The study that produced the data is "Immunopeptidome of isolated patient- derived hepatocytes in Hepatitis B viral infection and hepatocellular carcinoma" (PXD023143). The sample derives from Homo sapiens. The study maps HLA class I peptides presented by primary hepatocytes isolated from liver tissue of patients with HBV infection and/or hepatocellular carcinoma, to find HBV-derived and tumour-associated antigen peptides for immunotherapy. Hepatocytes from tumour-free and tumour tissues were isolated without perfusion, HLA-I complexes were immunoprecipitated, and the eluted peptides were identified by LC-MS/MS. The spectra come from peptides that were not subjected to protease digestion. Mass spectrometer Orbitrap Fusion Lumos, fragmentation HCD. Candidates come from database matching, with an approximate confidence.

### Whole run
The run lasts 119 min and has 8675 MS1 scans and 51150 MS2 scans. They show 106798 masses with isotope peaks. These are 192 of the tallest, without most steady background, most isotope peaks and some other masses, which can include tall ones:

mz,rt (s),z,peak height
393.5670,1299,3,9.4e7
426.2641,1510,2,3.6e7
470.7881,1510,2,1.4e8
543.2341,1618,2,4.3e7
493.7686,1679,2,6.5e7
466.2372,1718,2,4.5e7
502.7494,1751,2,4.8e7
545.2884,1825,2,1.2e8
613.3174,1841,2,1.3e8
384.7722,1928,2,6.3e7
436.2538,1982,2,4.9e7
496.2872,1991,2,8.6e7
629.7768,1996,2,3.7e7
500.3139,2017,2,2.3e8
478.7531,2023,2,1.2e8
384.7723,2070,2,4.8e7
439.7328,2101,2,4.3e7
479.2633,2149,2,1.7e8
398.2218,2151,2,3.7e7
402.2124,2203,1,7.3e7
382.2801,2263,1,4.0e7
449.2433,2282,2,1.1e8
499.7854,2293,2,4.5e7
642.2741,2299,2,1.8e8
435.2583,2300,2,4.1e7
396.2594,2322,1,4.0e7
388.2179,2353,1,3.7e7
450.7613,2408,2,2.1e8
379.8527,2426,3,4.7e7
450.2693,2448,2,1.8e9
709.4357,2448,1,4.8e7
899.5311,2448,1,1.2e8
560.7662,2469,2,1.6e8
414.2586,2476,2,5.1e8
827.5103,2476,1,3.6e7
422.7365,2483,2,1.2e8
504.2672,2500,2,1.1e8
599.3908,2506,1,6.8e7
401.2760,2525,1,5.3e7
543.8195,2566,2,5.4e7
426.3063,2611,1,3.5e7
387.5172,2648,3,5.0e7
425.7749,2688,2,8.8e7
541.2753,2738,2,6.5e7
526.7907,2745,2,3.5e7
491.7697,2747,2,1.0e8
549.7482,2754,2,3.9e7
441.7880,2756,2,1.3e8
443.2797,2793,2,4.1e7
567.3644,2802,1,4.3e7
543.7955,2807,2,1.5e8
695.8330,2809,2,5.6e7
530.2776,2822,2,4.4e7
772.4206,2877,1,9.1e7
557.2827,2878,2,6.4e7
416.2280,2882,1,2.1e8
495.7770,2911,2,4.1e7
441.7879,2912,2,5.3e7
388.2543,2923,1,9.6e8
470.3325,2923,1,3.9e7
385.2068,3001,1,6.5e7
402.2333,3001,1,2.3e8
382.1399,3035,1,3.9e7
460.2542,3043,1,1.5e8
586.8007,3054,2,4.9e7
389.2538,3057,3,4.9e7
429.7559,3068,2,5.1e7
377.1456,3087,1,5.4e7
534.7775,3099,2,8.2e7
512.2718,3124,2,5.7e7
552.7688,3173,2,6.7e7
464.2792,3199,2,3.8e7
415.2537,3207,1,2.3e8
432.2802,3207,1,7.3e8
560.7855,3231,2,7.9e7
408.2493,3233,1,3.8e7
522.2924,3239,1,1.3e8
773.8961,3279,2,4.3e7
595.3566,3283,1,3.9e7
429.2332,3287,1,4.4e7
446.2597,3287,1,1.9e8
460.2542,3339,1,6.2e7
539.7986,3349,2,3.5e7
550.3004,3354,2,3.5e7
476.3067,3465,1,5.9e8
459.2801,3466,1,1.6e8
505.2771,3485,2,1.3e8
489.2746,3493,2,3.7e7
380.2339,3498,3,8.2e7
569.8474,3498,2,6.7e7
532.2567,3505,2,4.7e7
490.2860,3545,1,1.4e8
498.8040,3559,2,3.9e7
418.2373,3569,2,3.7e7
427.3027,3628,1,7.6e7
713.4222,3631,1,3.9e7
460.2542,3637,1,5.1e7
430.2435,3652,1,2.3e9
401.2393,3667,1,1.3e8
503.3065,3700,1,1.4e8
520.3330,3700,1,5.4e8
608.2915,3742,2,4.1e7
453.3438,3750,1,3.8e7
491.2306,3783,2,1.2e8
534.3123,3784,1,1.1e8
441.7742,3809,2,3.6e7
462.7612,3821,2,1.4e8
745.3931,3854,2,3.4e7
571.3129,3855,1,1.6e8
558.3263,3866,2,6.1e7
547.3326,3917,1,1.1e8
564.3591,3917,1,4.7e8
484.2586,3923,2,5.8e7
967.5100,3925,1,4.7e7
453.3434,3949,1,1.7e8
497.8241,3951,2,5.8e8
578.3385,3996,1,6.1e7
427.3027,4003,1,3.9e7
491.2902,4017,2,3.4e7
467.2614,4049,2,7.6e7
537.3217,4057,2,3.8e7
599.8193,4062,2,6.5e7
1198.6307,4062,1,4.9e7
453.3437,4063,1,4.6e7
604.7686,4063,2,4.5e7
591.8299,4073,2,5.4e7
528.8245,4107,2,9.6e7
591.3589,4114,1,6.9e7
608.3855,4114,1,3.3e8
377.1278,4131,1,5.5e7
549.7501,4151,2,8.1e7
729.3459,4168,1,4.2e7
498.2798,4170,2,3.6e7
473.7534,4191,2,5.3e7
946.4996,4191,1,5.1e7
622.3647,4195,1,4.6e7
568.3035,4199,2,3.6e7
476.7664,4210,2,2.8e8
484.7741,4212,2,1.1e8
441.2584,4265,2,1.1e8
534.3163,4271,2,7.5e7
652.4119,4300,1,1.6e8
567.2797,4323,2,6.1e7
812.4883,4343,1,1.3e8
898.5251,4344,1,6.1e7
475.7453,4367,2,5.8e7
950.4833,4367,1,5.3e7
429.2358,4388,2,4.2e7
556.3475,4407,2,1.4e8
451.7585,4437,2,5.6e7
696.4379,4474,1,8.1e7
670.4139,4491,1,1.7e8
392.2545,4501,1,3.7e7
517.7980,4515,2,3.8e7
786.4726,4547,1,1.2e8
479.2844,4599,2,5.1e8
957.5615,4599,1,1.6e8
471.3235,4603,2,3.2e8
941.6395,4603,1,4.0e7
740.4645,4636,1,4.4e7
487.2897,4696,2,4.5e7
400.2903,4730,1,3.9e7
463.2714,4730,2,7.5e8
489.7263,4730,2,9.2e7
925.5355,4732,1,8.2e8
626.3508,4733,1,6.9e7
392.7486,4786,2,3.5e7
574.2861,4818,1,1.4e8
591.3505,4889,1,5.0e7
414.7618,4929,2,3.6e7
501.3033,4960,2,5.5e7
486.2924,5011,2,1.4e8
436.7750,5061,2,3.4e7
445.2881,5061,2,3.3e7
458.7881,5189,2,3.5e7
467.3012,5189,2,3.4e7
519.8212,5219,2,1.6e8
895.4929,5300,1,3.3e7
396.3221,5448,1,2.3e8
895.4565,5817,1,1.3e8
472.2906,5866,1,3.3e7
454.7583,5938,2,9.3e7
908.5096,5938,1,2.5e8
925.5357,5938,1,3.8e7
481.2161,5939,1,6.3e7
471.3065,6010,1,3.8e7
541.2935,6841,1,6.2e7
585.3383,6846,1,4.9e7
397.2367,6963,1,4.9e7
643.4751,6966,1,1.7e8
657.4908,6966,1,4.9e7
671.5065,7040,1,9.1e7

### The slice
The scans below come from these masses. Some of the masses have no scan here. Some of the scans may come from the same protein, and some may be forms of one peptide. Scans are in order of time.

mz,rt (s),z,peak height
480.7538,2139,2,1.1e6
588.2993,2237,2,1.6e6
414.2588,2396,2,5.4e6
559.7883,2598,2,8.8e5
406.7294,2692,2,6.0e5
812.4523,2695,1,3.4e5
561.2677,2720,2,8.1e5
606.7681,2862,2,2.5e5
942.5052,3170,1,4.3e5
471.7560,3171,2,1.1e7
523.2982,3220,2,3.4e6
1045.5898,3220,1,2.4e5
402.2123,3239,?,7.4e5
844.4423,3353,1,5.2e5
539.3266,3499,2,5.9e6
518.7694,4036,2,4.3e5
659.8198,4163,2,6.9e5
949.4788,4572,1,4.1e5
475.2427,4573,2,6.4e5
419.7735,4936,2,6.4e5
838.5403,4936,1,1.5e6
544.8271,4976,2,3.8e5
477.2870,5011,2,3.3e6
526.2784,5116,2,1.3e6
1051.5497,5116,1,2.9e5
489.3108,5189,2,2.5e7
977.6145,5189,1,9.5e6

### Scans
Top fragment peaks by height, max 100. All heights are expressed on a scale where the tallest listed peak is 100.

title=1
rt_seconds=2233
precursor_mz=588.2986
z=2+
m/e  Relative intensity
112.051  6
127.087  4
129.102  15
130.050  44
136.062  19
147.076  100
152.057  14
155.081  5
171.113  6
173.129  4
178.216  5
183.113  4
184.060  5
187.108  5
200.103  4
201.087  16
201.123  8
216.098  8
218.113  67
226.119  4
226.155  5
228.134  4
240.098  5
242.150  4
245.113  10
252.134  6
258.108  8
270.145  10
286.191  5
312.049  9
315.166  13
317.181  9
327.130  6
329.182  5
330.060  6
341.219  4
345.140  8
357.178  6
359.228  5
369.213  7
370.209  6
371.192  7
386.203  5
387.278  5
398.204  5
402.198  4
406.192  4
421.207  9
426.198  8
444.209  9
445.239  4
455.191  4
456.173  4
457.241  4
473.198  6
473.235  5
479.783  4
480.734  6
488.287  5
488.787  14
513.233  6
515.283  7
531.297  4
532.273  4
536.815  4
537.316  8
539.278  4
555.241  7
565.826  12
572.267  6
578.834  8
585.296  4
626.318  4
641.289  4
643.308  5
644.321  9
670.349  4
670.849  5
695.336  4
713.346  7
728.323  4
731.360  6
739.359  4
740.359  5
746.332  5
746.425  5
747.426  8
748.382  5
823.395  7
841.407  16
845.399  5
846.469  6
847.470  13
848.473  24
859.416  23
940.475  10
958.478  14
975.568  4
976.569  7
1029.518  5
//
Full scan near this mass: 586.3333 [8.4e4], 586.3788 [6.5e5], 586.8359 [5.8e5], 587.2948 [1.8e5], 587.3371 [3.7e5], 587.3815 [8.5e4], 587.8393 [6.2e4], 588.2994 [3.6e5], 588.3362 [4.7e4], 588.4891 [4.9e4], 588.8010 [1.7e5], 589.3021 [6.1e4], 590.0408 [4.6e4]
Putative peptide: LSSVQESQVAQ
Confidence in the match: almost certain
Annotated peaks: y1-NH3 130.05, y1 147.08, internal VA 171.11, a2 173.13, b2-H2O 183.11, internal SV 187.11, y2-H2O 200.10, y2-NH3 201.09, b2 201.12, internal SQ 216.10, y2 218.11, internal VQ 228.13, internal QE-H2O 240.10, internal QE 258.11, b3-H2O 270.15, internal SVQ 315.17, y3 317.18, internal QES-H2O 327.13, internal QES 345.14, internal VQE 357.18, b4-H2O 369.21, internal SQVA 386.20, internal SSVQ 402.20, internal SVQE 444.21, y4 445.24, internal QESQ 473.20, b5 515.28, y5 532.27, b6-H2O 626.32, y6-H2O 643.31, b6 644.32, b7-H2O 713.35, b7 731.36, b8-H2O 841.41, b8 859.42, b9-H2O 940.48, b9 958.48, b10 1029.52

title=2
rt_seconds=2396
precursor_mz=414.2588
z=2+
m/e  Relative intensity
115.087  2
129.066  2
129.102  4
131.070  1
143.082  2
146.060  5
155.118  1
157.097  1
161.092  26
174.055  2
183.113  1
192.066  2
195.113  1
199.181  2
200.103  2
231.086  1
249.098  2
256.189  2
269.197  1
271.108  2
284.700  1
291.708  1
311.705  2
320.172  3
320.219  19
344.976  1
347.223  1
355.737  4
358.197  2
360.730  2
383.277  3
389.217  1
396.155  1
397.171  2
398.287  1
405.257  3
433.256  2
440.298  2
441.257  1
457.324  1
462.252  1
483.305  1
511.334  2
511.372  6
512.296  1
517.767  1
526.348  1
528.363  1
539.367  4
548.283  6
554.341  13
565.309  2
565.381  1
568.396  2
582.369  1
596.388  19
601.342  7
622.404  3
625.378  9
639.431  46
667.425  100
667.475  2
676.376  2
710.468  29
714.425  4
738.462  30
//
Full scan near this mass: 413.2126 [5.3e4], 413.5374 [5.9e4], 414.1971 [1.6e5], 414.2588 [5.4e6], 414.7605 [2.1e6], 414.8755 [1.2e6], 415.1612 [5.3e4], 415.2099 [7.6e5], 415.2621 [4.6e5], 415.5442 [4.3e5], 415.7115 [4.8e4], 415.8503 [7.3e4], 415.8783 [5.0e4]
Putative peptide: LLRGVGAAA
Confidence in the match: almost certain
Annotated peaks: internal GA 129.07, internal GV-CO 129.10, y2-H2O 143.08, internal GV 157.10, y2 161.09, a2 199.18, internal GAA 200.10, b8-H2O++ 360.73, b3 383.28, precursor-H2O++ 405.26, b4 440.30, a5 511.37, b5 539.37, a6 568.40, b6 596.39, y7 601.34, a7 639.43, b7 667.43, a8 710.47, y8 714.43, b8 738.46

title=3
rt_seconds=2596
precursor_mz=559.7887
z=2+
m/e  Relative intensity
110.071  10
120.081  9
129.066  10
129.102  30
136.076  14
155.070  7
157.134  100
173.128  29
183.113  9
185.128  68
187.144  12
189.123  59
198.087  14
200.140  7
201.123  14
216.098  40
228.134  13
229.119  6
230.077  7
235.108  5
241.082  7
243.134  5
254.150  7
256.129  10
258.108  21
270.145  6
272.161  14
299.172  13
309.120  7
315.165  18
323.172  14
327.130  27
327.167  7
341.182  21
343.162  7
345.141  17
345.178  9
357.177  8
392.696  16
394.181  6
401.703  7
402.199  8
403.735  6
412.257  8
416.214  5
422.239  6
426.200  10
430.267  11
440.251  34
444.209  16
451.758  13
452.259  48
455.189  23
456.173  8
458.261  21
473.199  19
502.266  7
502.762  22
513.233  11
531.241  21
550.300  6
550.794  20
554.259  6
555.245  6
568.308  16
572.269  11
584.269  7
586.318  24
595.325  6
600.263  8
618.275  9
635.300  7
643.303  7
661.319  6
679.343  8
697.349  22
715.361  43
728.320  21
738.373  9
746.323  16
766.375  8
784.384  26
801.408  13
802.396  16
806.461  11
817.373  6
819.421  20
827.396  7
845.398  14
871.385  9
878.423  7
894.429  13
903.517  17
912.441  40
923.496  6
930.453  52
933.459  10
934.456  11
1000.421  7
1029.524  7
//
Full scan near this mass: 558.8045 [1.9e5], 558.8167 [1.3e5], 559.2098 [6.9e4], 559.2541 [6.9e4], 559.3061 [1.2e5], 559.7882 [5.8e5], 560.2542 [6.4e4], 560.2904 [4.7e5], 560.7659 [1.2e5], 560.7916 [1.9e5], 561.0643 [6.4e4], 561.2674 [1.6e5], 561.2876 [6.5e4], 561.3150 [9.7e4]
Putative peptide: ALSSVQESQVA
Confidence in the match: almost certain
Annotated peaks: a2 157.13, b2 185.13, y2 189.12, b3-H2O 254.15, b3 272.16, y3-H2O 299.17, internal SVQ 315.17, internal QES-H2O 327.13, b4-H2O 341.18, internal QES 345.14, internal VQE 357.18, internal SSVQ 402.20, a5 430.27, b5-H2O 440.25, internal SVQE 444.21, b5 458.26, internal QESQ 473.20, b6-H2O 568.31, b6 586.32, y6-H2O 643.30, y6 661.32, b7-H2O 697.35, b7 715.36, b8-H2O 784.38, b8 802.40, b9-H2O 912.44, b9 930.45, y9 934.46, b10 1029.52

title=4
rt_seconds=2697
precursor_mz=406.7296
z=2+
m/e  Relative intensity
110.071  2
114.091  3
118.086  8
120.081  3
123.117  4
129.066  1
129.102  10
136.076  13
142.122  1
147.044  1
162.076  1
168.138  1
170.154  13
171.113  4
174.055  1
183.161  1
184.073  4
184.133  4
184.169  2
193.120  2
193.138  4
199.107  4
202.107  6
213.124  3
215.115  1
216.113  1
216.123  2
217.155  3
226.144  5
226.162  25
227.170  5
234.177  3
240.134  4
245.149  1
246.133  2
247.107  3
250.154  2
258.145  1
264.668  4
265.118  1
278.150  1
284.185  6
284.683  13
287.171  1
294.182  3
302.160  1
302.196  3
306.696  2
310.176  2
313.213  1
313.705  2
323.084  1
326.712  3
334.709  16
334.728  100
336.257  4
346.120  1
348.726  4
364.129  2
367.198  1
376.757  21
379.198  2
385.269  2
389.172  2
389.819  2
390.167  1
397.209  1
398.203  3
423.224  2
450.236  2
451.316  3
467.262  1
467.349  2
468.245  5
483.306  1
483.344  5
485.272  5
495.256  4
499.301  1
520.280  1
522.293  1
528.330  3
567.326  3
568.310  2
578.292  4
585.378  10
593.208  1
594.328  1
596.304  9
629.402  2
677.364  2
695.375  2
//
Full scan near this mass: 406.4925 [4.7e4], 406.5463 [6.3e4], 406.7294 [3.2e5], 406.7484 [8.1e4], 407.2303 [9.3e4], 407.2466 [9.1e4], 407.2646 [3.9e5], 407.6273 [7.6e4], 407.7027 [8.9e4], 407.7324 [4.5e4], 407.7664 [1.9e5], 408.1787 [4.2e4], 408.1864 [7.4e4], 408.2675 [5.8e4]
Putative peptide: TPPTAQVV
Confidence in the match: highly likely
Annotated peaks: y1 118.09, a2 171.11, b2 199.11, y2 217.16, b3-H2O 278.15, b4-H2O 379.20, b4 397.21, b5-H2O 450.24, b5 468.25, a6 568.31, b6-H2O 578.29, b6 596.30, b7-H2O 677.36, b7 695.38

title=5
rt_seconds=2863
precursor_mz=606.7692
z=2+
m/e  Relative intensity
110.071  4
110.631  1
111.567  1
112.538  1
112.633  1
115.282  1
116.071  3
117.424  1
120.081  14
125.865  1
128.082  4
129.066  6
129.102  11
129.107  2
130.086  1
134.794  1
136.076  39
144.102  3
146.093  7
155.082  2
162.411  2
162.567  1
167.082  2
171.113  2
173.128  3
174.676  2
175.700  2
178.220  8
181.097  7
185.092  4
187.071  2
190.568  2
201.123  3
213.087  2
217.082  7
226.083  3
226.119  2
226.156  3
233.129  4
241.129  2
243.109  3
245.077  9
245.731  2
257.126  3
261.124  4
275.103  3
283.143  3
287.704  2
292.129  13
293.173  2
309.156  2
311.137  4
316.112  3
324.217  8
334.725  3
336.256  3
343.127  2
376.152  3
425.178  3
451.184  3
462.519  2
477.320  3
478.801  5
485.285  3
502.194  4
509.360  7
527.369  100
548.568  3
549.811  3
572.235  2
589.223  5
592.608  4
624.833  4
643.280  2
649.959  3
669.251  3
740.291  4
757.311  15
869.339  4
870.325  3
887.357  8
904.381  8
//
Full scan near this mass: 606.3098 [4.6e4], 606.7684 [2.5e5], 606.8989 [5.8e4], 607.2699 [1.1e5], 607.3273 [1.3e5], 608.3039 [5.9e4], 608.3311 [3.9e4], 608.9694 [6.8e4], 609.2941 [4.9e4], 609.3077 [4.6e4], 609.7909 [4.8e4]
Putative peptide: none found

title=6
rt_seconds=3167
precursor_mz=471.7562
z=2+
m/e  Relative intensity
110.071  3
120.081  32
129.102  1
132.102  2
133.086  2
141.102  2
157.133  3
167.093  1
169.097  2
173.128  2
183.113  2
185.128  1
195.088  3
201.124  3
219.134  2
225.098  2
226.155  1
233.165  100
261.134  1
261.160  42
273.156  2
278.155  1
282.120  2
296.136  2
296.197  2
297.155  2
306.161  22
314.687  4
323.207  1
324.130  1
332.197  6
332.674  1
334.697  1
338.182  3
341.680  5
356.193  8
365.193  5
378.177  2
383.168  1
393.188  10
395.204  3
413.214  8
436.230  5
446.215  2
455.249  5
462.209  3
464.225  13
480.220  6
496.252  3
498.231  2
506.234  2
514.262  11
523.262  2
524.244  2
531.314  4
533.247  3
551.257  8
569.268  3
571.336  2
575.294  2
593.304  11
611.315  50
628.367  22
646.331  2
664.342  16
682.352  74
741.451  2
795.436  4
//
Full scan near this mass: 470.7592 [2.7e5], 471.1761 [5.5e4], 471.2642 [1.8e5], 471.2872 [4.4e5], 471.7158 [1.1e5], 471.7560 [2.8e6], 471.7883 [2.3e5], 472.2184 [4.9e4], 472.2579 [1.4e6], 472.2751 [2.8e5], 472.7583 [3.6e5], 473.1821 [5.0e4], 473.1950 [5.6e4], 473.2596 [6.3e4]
Putative peptide: FIAPTGHSL
Confidence in the match: almost certain
Annotated peaks: imm. H 110.07, imm. F 120.08, y1 132.10, internal AP-CO 141.10, internal IA-CO 157.13, internal GH-CO 167.09, internal AP 169.10, internal IA 185.13, internal GH 195.09, y2-H2O 201.12, y2 219.13, internal HS 225.10, a2 233.17, b2 261.16, internal GHS 282.12, internal TGH 296.14, y6-H2O++ 297.16, y6++ 306.16, b3 332.20, y7-H2O++ 332.67, y3-H2O 338.18, y7++ 341.68, y3 356.19, internal TGHS 383.17, internal PTGH 393.19, y4-H2O 395.20, y4 413.21, internal PTGHS 480.22, y5-H2O 496.25, y5 514.26, y6-H2O 593.30, y6 611.32, y7-H2O 664.34, y7 682.35, y8 795.44

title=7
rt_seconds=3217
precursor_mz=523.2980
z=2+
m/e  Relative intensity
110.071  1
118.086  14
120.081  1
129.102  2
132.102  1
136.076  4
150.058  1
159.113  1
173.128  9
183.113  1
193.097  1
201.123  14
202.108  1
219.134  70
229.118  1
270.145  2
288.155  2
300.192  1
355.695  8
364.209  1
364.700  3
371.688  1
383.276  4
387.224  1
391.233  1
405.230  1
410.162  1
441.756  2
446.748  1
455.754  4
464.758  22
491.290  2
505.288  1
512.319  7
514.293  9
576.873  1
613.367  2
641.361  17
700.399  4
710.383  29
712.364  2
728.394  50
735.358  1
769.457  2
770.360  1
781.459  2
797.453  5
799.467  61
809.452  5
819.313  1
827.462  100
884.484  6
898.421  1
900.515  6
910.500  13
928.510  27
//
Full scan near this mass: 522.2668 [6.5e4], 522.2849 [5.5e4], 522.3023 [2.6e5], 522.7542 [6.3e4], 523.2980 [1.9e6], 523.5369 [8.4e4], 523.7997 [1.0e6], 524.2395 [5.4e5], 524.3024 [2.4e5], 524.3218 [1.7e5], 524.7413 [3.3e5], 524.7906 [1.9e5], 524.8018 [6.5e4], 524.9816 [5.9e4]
Putative peptide: RLIEESVTV
Confidence in the match: almost certain
Annotated peaks: y1 118.09, y2-H2O 201.12, y2 219.13, internal SVT-H2O 270.15, internal SVT 288.16, y3-H2O 300.19, b6-H2O++ 355.70, b6++ 364.70, b3 383.28, y4-H2O 387.22, y4 405.23, b8-H2O++ 455.75, b8++ 464.76, b4 512.32, precursor-H2O++ 514.29, a5 613.37, b5 641.36, a6 700.40, b6-H2O 710.38, b6 728.39, a7 799.47, b7-H2O 809.45, b7 827.46, a8 900.52, b8-H2O 910.50, b8 928.51

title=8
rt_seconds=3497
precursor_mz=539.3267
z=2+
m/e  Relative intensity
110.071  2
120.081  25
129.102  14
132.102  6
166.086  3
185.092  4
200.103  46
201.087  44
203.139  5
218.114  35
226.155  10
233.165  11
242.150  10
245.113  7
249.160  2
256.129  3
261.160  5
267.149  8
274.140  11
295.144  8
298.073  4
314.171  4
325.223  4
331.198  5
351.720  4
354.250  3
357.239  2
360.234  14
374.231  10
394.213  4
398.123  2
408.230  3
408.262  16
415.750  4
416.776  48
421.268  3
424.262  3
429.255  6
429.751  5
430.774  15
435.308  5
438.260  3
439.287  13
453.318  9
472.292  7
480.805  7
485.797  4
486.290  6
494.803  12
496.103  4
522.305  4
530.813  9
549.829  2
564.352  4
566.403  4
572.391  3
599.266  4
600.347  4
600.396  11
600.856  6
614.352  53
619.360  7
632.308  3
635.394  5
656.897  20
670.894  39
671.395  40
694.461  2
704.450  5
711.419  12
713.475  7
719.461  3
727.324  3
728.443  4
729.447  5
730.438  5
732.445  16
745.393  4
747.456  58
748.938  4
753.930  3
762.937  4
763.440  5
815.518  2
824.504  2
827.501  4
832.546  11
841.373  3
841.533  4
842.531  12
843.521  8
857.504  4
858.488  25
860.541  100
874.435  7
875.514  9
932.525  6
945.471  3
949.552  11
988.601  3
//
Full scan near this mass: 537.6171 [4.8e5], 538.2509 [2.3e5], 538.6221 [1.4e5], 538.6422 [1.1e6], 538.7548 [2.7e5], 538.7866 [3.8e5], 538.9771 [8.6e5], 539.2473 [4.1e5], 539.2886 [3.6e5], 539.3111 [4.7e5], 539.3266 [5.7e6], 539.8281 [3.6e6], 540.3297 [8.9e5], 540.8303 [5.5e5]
Putative peptide: KPKVFFIQA
Confidence in the match: almost certain
Annotated peaks: imm. F 120.08, y2-H2O 200.10, y2-NH3 201.09, y2 218.11, b2 226.16, y3-NH3 314.17, internal PKV 325.22, y3 331.20, b3 354.25, b6++ 374.23, internal VFF 394.21, internal FFI 408.23, b7++ 430.77, b4-H2O 435.31, b4 453.32, internal PKVF 472.29, b8-H2O++ 485.80, b8-NH3++ 486.29, b8++ 494.80, internal KVFF 522.31, precursor-NH3++ 530.81, internal PKVFF 619.36, a6 719.46, b6-H2O 729.45, internal PKVFFI 732.45, b6 747.46, a7 832.55, b7-H2O 842.53, b7 860.54, y8-NH3 932.53, y8 949.55, b8 988.60

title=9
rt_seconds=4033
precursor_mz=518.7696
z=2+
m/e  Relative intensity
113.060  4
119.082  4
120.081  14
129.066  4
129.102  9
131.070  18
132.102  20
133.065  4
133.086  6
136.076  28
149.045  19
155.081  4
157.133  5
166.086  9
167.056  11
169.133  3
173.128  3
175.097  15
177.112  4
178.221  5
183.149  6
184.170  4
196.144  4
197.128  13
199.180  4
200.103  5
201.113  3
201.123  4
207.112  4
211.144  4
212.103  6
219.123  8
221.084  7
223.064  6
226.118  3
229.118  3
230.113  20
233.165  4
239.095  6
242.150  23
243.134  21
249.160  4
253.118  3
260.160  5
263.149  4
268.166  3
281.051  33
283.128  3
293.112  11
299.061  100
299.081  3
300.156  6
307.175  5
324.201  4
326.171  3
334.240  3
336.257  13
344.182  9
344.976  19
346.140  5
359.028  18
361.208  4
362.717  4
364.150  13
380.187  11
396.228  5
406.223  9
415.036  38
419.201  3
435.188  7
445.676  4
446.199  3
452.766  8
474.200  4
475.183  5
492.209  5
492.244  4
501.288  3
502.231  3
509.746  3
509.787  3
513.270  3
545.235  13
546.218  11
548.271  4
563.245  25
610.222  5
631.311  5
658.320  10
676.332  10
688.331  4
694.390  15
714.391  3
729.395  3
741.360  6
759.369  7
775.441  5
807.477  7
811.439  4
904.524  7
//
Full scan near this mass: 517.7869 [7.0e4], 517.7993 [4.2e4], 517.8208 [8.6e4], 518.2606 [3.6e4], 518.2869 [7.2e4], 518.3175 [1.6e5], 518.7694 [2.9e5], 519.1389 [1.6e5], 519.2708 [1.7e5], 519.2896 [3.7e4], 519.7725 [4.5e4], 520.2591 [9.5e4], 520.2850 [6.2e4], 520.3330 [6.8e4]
Putative peptide: QAYEALTQI
Confidence in the match: almost certain
Annotated peaks: y1 132.10, imm. Y 136.08, b2 200.10, y2-H2O 242.15, y2-NH3 243.13, y2 260.16, y3-NH3 344.18, b3-NH3 346.14, y3 361.21, internal AYE 364.15, internal AYEA 435.19, b4-H2O 474.20, b4-NH3 475.18, b4 492.21, b5-H2O 545.24, b5-NH3 546.22, b5 563.25, b6-H2O 658.32, b6 676.33, b7-H2O 759.37

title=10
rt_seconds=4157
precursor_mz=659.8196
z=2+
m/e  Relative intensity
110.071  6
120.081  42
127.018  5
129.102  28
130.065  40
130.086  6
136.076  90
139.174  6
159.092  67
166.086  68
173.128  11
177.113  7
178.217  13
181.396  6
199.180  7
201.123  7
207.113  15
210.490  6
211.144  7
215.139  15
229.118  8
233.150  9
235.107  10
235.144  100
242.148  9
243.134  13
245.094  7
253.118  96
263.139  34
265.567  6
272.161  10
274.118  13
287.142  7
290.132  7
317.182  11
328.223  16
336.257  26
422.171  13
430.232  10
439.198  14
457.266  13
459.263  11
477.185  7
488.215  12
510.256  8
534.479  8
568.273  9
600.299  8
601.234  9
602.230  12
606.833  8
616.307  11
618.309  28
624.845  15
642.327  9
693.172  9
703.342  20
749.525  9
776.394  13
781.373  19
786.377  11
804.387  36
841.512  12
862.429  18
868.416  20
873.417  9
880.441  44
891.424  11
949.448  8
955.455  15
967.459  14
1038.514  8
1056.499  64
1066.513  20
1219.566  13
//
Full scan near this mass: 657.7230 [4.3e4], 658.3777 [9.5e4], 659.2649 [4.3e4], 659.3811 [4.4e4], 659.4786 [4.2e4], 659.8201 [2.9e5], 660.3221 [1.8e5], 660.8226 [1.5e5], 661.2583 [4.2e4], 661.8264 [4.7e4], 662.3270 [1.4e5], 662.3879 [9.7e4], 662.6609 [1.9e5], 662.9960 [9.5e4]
Putative peptide: VYTSKSDVWSF
Confidence in the match: almost certain
Annotated peaks: imm. F 120.08, imm. Y 136.08, imm. W 159.09, y1 166.09, y2-H2O 235.11, a2 235.14, y2 253.12, b2 263.14, internal WS 274.12, internal TSK 317.18, internal KSDV 430.23, y3 439.20, internal SDVW 488.22, b10-H2O++ 568.27, b7 781.37, b8-H2O 862.43, y7 868.42, b8 880.44, y8 955.46, y9 1056.50, b9 1066.51, y10 1219.57

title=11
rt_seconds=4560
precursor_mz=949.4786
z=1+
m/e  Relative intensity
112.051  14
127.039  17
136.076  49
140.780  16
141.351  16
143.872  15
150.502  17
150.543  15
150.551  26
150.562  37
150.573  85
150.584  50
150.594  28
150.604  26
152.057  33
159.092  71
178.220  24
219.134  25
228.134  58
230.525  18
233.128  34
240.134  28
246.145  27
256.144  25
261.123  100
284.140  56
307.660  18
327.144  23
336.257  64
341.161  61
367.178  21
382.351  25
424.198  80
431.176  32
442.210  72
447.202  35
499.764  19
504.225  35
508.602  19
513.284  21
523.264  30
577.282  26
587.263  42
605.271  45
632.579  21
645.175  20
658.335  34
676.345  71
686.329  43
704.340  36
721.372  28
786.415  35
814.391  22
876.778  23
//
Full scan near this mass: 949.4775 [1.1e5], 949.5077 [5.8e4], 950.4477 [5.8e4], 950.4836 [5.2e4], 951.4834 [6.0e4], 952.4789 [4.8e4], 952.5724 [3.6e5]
Putative peptide: YPWGTVQV
Confidence in the match: almost certain
Annotated peaks: imm. Y 136.08, imm. W 159.09, y2-H2O 228.13, a2 233.13, y2 246.15, b2 261.12, internal PWG 341.16, internal PWGT 442.21, b3 447.20, b4 504.23, b5-H2O 587.26, b5 605.27, a6 676.35, b6-H2O 686.33, b6 704.34, y7 786.42, b7-H2O 814.39

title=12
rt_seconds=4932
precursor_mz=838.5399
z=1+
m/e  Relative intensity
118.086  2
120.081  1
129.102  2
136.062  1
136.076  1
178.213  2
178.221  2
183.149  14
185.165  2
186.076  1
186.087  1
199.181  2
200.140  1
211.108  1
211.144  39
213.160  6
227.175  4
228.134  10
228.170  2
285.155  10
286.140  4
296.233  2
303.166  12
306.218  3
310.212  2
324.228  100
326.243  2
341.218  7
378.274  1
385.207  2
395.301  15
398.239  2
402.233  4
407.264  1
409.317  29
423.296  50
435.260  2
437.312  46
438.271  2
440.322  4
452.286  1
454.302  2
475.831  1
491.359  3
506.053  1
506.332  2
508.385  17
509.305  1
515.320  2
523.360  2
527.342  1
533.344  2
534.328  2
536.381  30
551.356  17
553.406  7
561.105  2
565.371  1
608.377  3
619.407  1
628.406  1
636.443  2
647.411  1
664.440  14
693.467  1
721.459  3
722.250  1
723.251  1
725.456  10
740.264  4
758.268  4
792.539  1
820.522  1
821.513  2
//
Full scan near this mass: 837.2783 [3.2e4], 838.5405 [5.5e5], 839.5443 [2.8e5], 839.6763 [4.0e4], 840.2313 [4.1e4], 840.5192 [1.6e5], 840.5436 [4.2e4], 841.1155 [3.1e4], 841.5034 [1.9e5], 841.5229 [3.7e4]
Putative peptide: IPLLVQGV
Confidence in the match: almost certain
Annotated peaks: y1 118.09, a2 183.15, internal LV-CO 185.17, internal QG 186.09, internal LL-CO 199.18, internal VQ-CO 200.14, b2 211.14, internal LV 213.16, internal LL 227.18, internal VQ 228.13, y3-H2O 285.16, a3 296.23, y3 303.17, b3 324.23, internal LLV 326.24, internal LVQ 341.22, y4-NH3 385.21, internal LVQG 398.24, y4 402.23, a4 409.32, internal PLLV 423.30, b4 437.31, internal LLVQ 454.30, a5 508.39, y5 515.32, b5 536.38, internal PLLVQ 551.36, internal PLLVQG 608.38, y6 628.41, a6 636.44, b6-NH3 647.41, b6 664.44, a7 693.47, b7 721.46, y7 725.46, precursor-H2O 820.52, precursor-NH3 821.51

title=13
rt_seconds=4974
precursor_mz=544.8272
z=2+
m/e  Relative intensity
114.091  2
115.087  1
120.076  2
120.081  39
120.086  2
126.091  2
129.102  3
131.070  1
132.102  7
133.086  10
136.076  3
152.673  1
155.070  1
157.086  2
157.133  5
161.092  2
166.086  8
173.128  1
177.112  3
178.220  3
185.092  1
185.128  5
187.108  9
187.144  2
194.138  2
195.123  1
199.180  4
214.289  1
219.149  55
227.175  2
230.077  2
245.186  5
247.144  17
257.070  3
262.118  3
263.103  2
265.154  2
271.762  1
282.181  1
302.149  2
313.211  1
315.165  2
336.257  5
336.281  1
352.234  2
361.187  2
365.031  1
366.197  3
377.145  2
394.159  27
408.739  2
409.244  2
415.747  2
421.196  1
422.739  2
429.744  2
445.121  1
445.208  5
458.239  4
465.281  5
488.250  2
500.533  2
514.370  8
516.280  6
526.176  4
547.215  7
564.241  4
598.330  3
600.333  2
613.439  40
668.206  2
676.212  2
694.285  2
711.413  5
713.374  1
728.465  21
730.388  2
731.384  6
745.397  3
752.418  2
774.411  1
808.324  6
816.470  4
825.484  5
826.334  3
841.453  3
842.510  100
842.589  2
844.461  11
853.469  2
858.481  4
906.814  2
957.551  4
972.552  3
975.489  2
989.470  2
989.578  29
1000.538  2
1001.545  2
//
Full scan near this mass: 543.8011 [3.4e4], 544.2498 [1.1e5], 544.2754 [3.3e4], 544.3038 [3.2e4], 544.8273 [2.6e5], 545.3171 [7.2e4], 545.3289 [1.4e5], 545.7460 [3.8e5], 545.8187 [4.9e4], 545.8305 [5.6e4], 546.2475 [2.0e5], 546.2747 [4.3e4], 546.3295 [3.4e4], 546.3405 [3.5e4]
Putative peptide: VFNDVRLLL
Confidence in the match: almost certain
Annotated peaks: y1-H2O 114.09, imm. F 120.08, y1 132.10, a2 219.15, y2-H2O 227.18, internal ND 230.08, y2 245.19, b2 247.14, internal FN 262.12, b3 361.19, b6++ 366.20, internal FND 377.15, b7++ 422.74, y4 514.37, y5 613.44, b6-H2O 713.37, y6 728.47, b6 731.38, a7 816.47, y7-NH3 825.48, y7 842.51, b7 844.46, b8 957.55, y8-NH3 972.55, y8 989.58

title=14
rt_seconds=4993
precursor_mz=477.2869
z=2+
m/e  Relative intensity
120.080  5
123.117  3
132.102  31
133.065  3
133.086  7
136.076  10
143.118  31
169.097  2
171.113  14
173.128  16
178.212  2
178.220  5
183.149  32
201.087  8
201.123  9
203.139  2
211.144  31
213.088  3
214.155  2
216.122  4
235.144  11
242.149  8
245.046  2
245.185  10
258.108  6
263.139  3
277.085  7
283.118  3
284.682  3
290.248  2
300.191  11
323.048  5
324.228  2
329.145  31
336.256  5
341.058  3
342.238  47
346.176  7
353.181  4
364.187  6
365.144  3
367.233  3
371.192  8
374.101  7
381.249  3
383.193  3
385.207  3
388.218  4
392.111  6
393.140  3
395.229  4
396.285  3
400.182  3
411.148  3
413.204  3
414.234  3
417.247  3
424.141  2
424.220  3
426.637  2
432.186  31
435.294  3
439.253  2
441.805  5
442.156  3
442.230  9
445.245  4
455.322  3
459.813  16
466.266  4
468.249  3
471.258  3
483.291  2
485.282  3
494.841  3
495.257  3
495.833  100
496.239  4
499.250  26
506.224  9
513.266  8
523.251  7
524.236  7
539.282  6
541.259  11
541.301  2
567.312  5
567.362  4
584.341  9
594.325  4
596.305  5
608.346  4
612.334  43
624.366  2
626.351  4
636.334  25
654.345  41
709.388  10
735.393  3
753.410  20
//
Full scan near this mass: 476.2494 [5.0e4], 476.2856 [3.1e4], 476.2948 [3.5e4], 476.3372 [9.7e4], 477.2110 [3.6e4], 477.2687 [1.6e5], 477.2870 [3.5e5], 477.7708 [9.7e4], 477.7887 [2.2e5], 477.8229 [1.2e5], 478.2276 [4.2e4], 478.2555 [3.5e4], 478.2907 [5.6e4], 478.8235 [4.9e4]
Putative peptide: AVAEQIPLL
Confidence in the match: almost certain
Annotated peaks: y1 132.10, a2 143.12, b2 171.11, a3 214.16, b3 242.15, y2 245.19, y3-H2O 324.23, internal AEQ 329.15, y3 342.24, b4-H2O 353.18, b4 371.19, internal AEQI 442.23, y4 455.32, a5 471.26, b5 499.25, a6 584.34, b6-H2O 594.33, b6 612.33, b7 709.39

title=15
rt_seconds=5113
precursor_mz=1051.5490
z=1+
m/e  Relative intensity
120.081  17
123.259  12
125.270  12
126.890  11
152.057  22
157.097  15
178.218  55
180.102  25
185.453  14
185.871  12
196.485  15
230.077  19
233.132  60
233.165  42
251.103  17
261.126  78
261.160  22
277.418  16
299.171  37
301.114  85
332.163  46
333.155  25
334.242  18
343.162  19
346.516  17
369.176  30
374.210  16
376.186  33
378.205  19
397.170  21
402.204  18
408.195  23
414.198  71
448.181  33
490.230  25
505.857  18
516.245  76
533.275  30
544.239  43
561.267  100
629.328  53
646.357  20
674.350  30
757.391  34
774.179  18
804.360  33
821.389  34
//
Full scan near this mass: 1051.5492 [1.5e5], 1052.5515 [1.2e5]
Putative peptide: FLDNAIM[Oxidation]IV
Confidence in the match: almost certain
Annotated peaks: imm. F 120.08, a2 233.17, b2 261.16, internal NAI 299.17, internal DNA 301.11, internal AIM[Oxidation] 332.16, internal LDN 343.16, internal IM[Oxidation]I 374.21, b3 376.19, y3 378.21, internal LDNA 414.20, b4 490.23, a5 533.28, b5-NH3 544.24, b5 561.27, a6 646.36, b6 674.35, b7-CH4SO 757.39, b7-NH3 804.36, b7 821.39

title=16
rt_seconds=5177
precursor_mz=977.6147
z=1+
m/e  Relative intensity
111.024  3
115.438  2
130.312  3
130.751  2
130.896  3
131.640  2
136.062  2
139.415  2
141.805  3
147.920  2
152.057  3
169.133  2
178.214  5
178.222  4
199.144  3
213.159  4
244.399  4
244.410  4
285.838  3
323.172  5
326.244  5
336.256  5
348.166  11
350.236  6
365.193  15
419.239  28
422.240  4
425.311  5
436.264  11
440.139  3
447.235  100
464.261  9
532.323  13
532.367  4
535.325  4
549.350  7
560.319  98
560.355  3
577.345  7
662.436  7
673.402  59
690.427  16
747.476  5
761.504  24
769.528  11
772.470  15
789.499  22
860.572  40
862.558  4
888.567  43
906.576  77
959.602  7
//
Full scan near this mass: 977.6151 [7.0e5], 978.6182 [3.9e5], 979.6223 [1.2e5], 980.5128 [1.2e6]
Putative peptide: [Gln->pyro-Glu]-QPRVLLVVA
Confidence in the match: almost certain
Annotated peaks: internal VV 199.14, internal VL 213.16, internal VLL 326.24, b3 365.19, internal VLLV 425.31, a4 436.26, b4-NH3 447.24, b4 464.26, a5 549.35, b5-NH3 560.32, b5 577.35, a6 662.44, b6-NH3 673.40, b6 690.43, a7 761.50, y7 769.53, b7-NH3 772.47, b7 789.50, a8 860.57, b8 888.57, precursor-H2O 959.60

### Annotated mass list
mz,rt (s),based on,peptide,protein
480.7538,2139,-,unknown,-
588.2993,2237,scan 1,LSSVQESQVAQ,APOC3
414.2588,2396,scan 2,LLRGVGAAA,TLN1
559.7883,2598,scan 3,ALSSVQESQVA,APOC3
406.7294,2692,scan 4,TPPTAQVV,CAPZA1
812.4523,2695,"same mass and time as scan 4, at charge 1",TPPTAQVV,CAPZA1
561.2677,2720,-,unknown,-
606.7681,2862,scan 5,unknown,-
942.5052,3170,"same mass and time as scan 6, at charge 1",FIAPTGHSL,SEPTIN6 (or a close relative)
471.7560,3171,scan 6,FIAPTGHSL,SEPTIN6 (or a close relative)
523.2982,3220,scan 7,RLIEESVTV,NUP160
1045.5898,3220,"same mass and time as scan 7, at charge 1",RLIEESVTV,NUP160
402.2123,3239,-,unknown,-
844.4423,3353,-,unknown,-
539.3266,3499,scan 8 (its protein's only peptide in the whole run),KPKVFFIQA,CASP8 (rests on one peptide)
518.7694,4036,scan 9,QAYEALTQI,NUP160
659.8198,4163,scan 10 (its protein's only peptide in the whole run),VYTSKSDVWSF,AXL (rests on one peptide)
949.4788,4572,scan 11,YPWGTVQV,SEPTIN6
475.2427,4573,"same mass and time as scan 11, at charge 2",YPWGTVQV,SEPTIN6
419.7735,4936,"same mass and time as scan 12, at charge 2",IPLLVQGV,TLN1
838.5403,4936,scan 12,IPLLVQGV,TLN1
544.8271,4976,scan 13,VFNDVRLLL,CAPZA1 (or a close relative)
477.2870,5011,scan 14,AVAEQIPLL,TLN1
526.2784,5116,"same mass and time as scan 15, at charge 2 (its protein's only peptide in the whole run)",FLDNAIM[Oxidation]IV,TMEM65 (rests on one peptide)
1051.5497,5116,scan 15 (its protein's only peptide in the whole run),FLDNAIM[Oxidation]IV,TMEM65 (rests on one peptide)
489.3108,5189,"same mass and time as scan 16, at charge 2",[Gln->pyro-Glu]-QPRVLLVVA,APOC3
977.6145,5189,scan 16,[Gln->pyro-Glu]-QPRVLLVVA,APOC3

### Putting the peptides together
- Scans 1, 3 and 16: 3 peptides of Apolipoprotein C-III (APOC3, P02656). These scans cover residues 2-10 and 46-57 of its 99 residues.
- Scans 2, 12 and 14: 3 peptides of Talin-1 (TLN1, Q9Y490). These scans cover residues 763-771 and 958-970 of its 2541 residues.
- Scans 4 and 13: 2 peptides of F-actin-capping protein subunit alpha-1 (CAPZA1, P52907). These scans cover residues 32-40 and 182-189 of its 286 residues. 1 of the peptides could also come from a close relative.
- Scans 6 and 11: 2 peptides of Septin-6 (SEPTIN6, Q14141). These scans cover residues 154-162 and 256-263 of its 434 residues. 1 of the peptides could also come from a close relative.
- Scans 7 and 9: 2 peptides of Nuclear pore complex protein Nup160 (NUP160, Q12769). These scans cover residues 611-619 and 1016-1024 of its 1436 residues.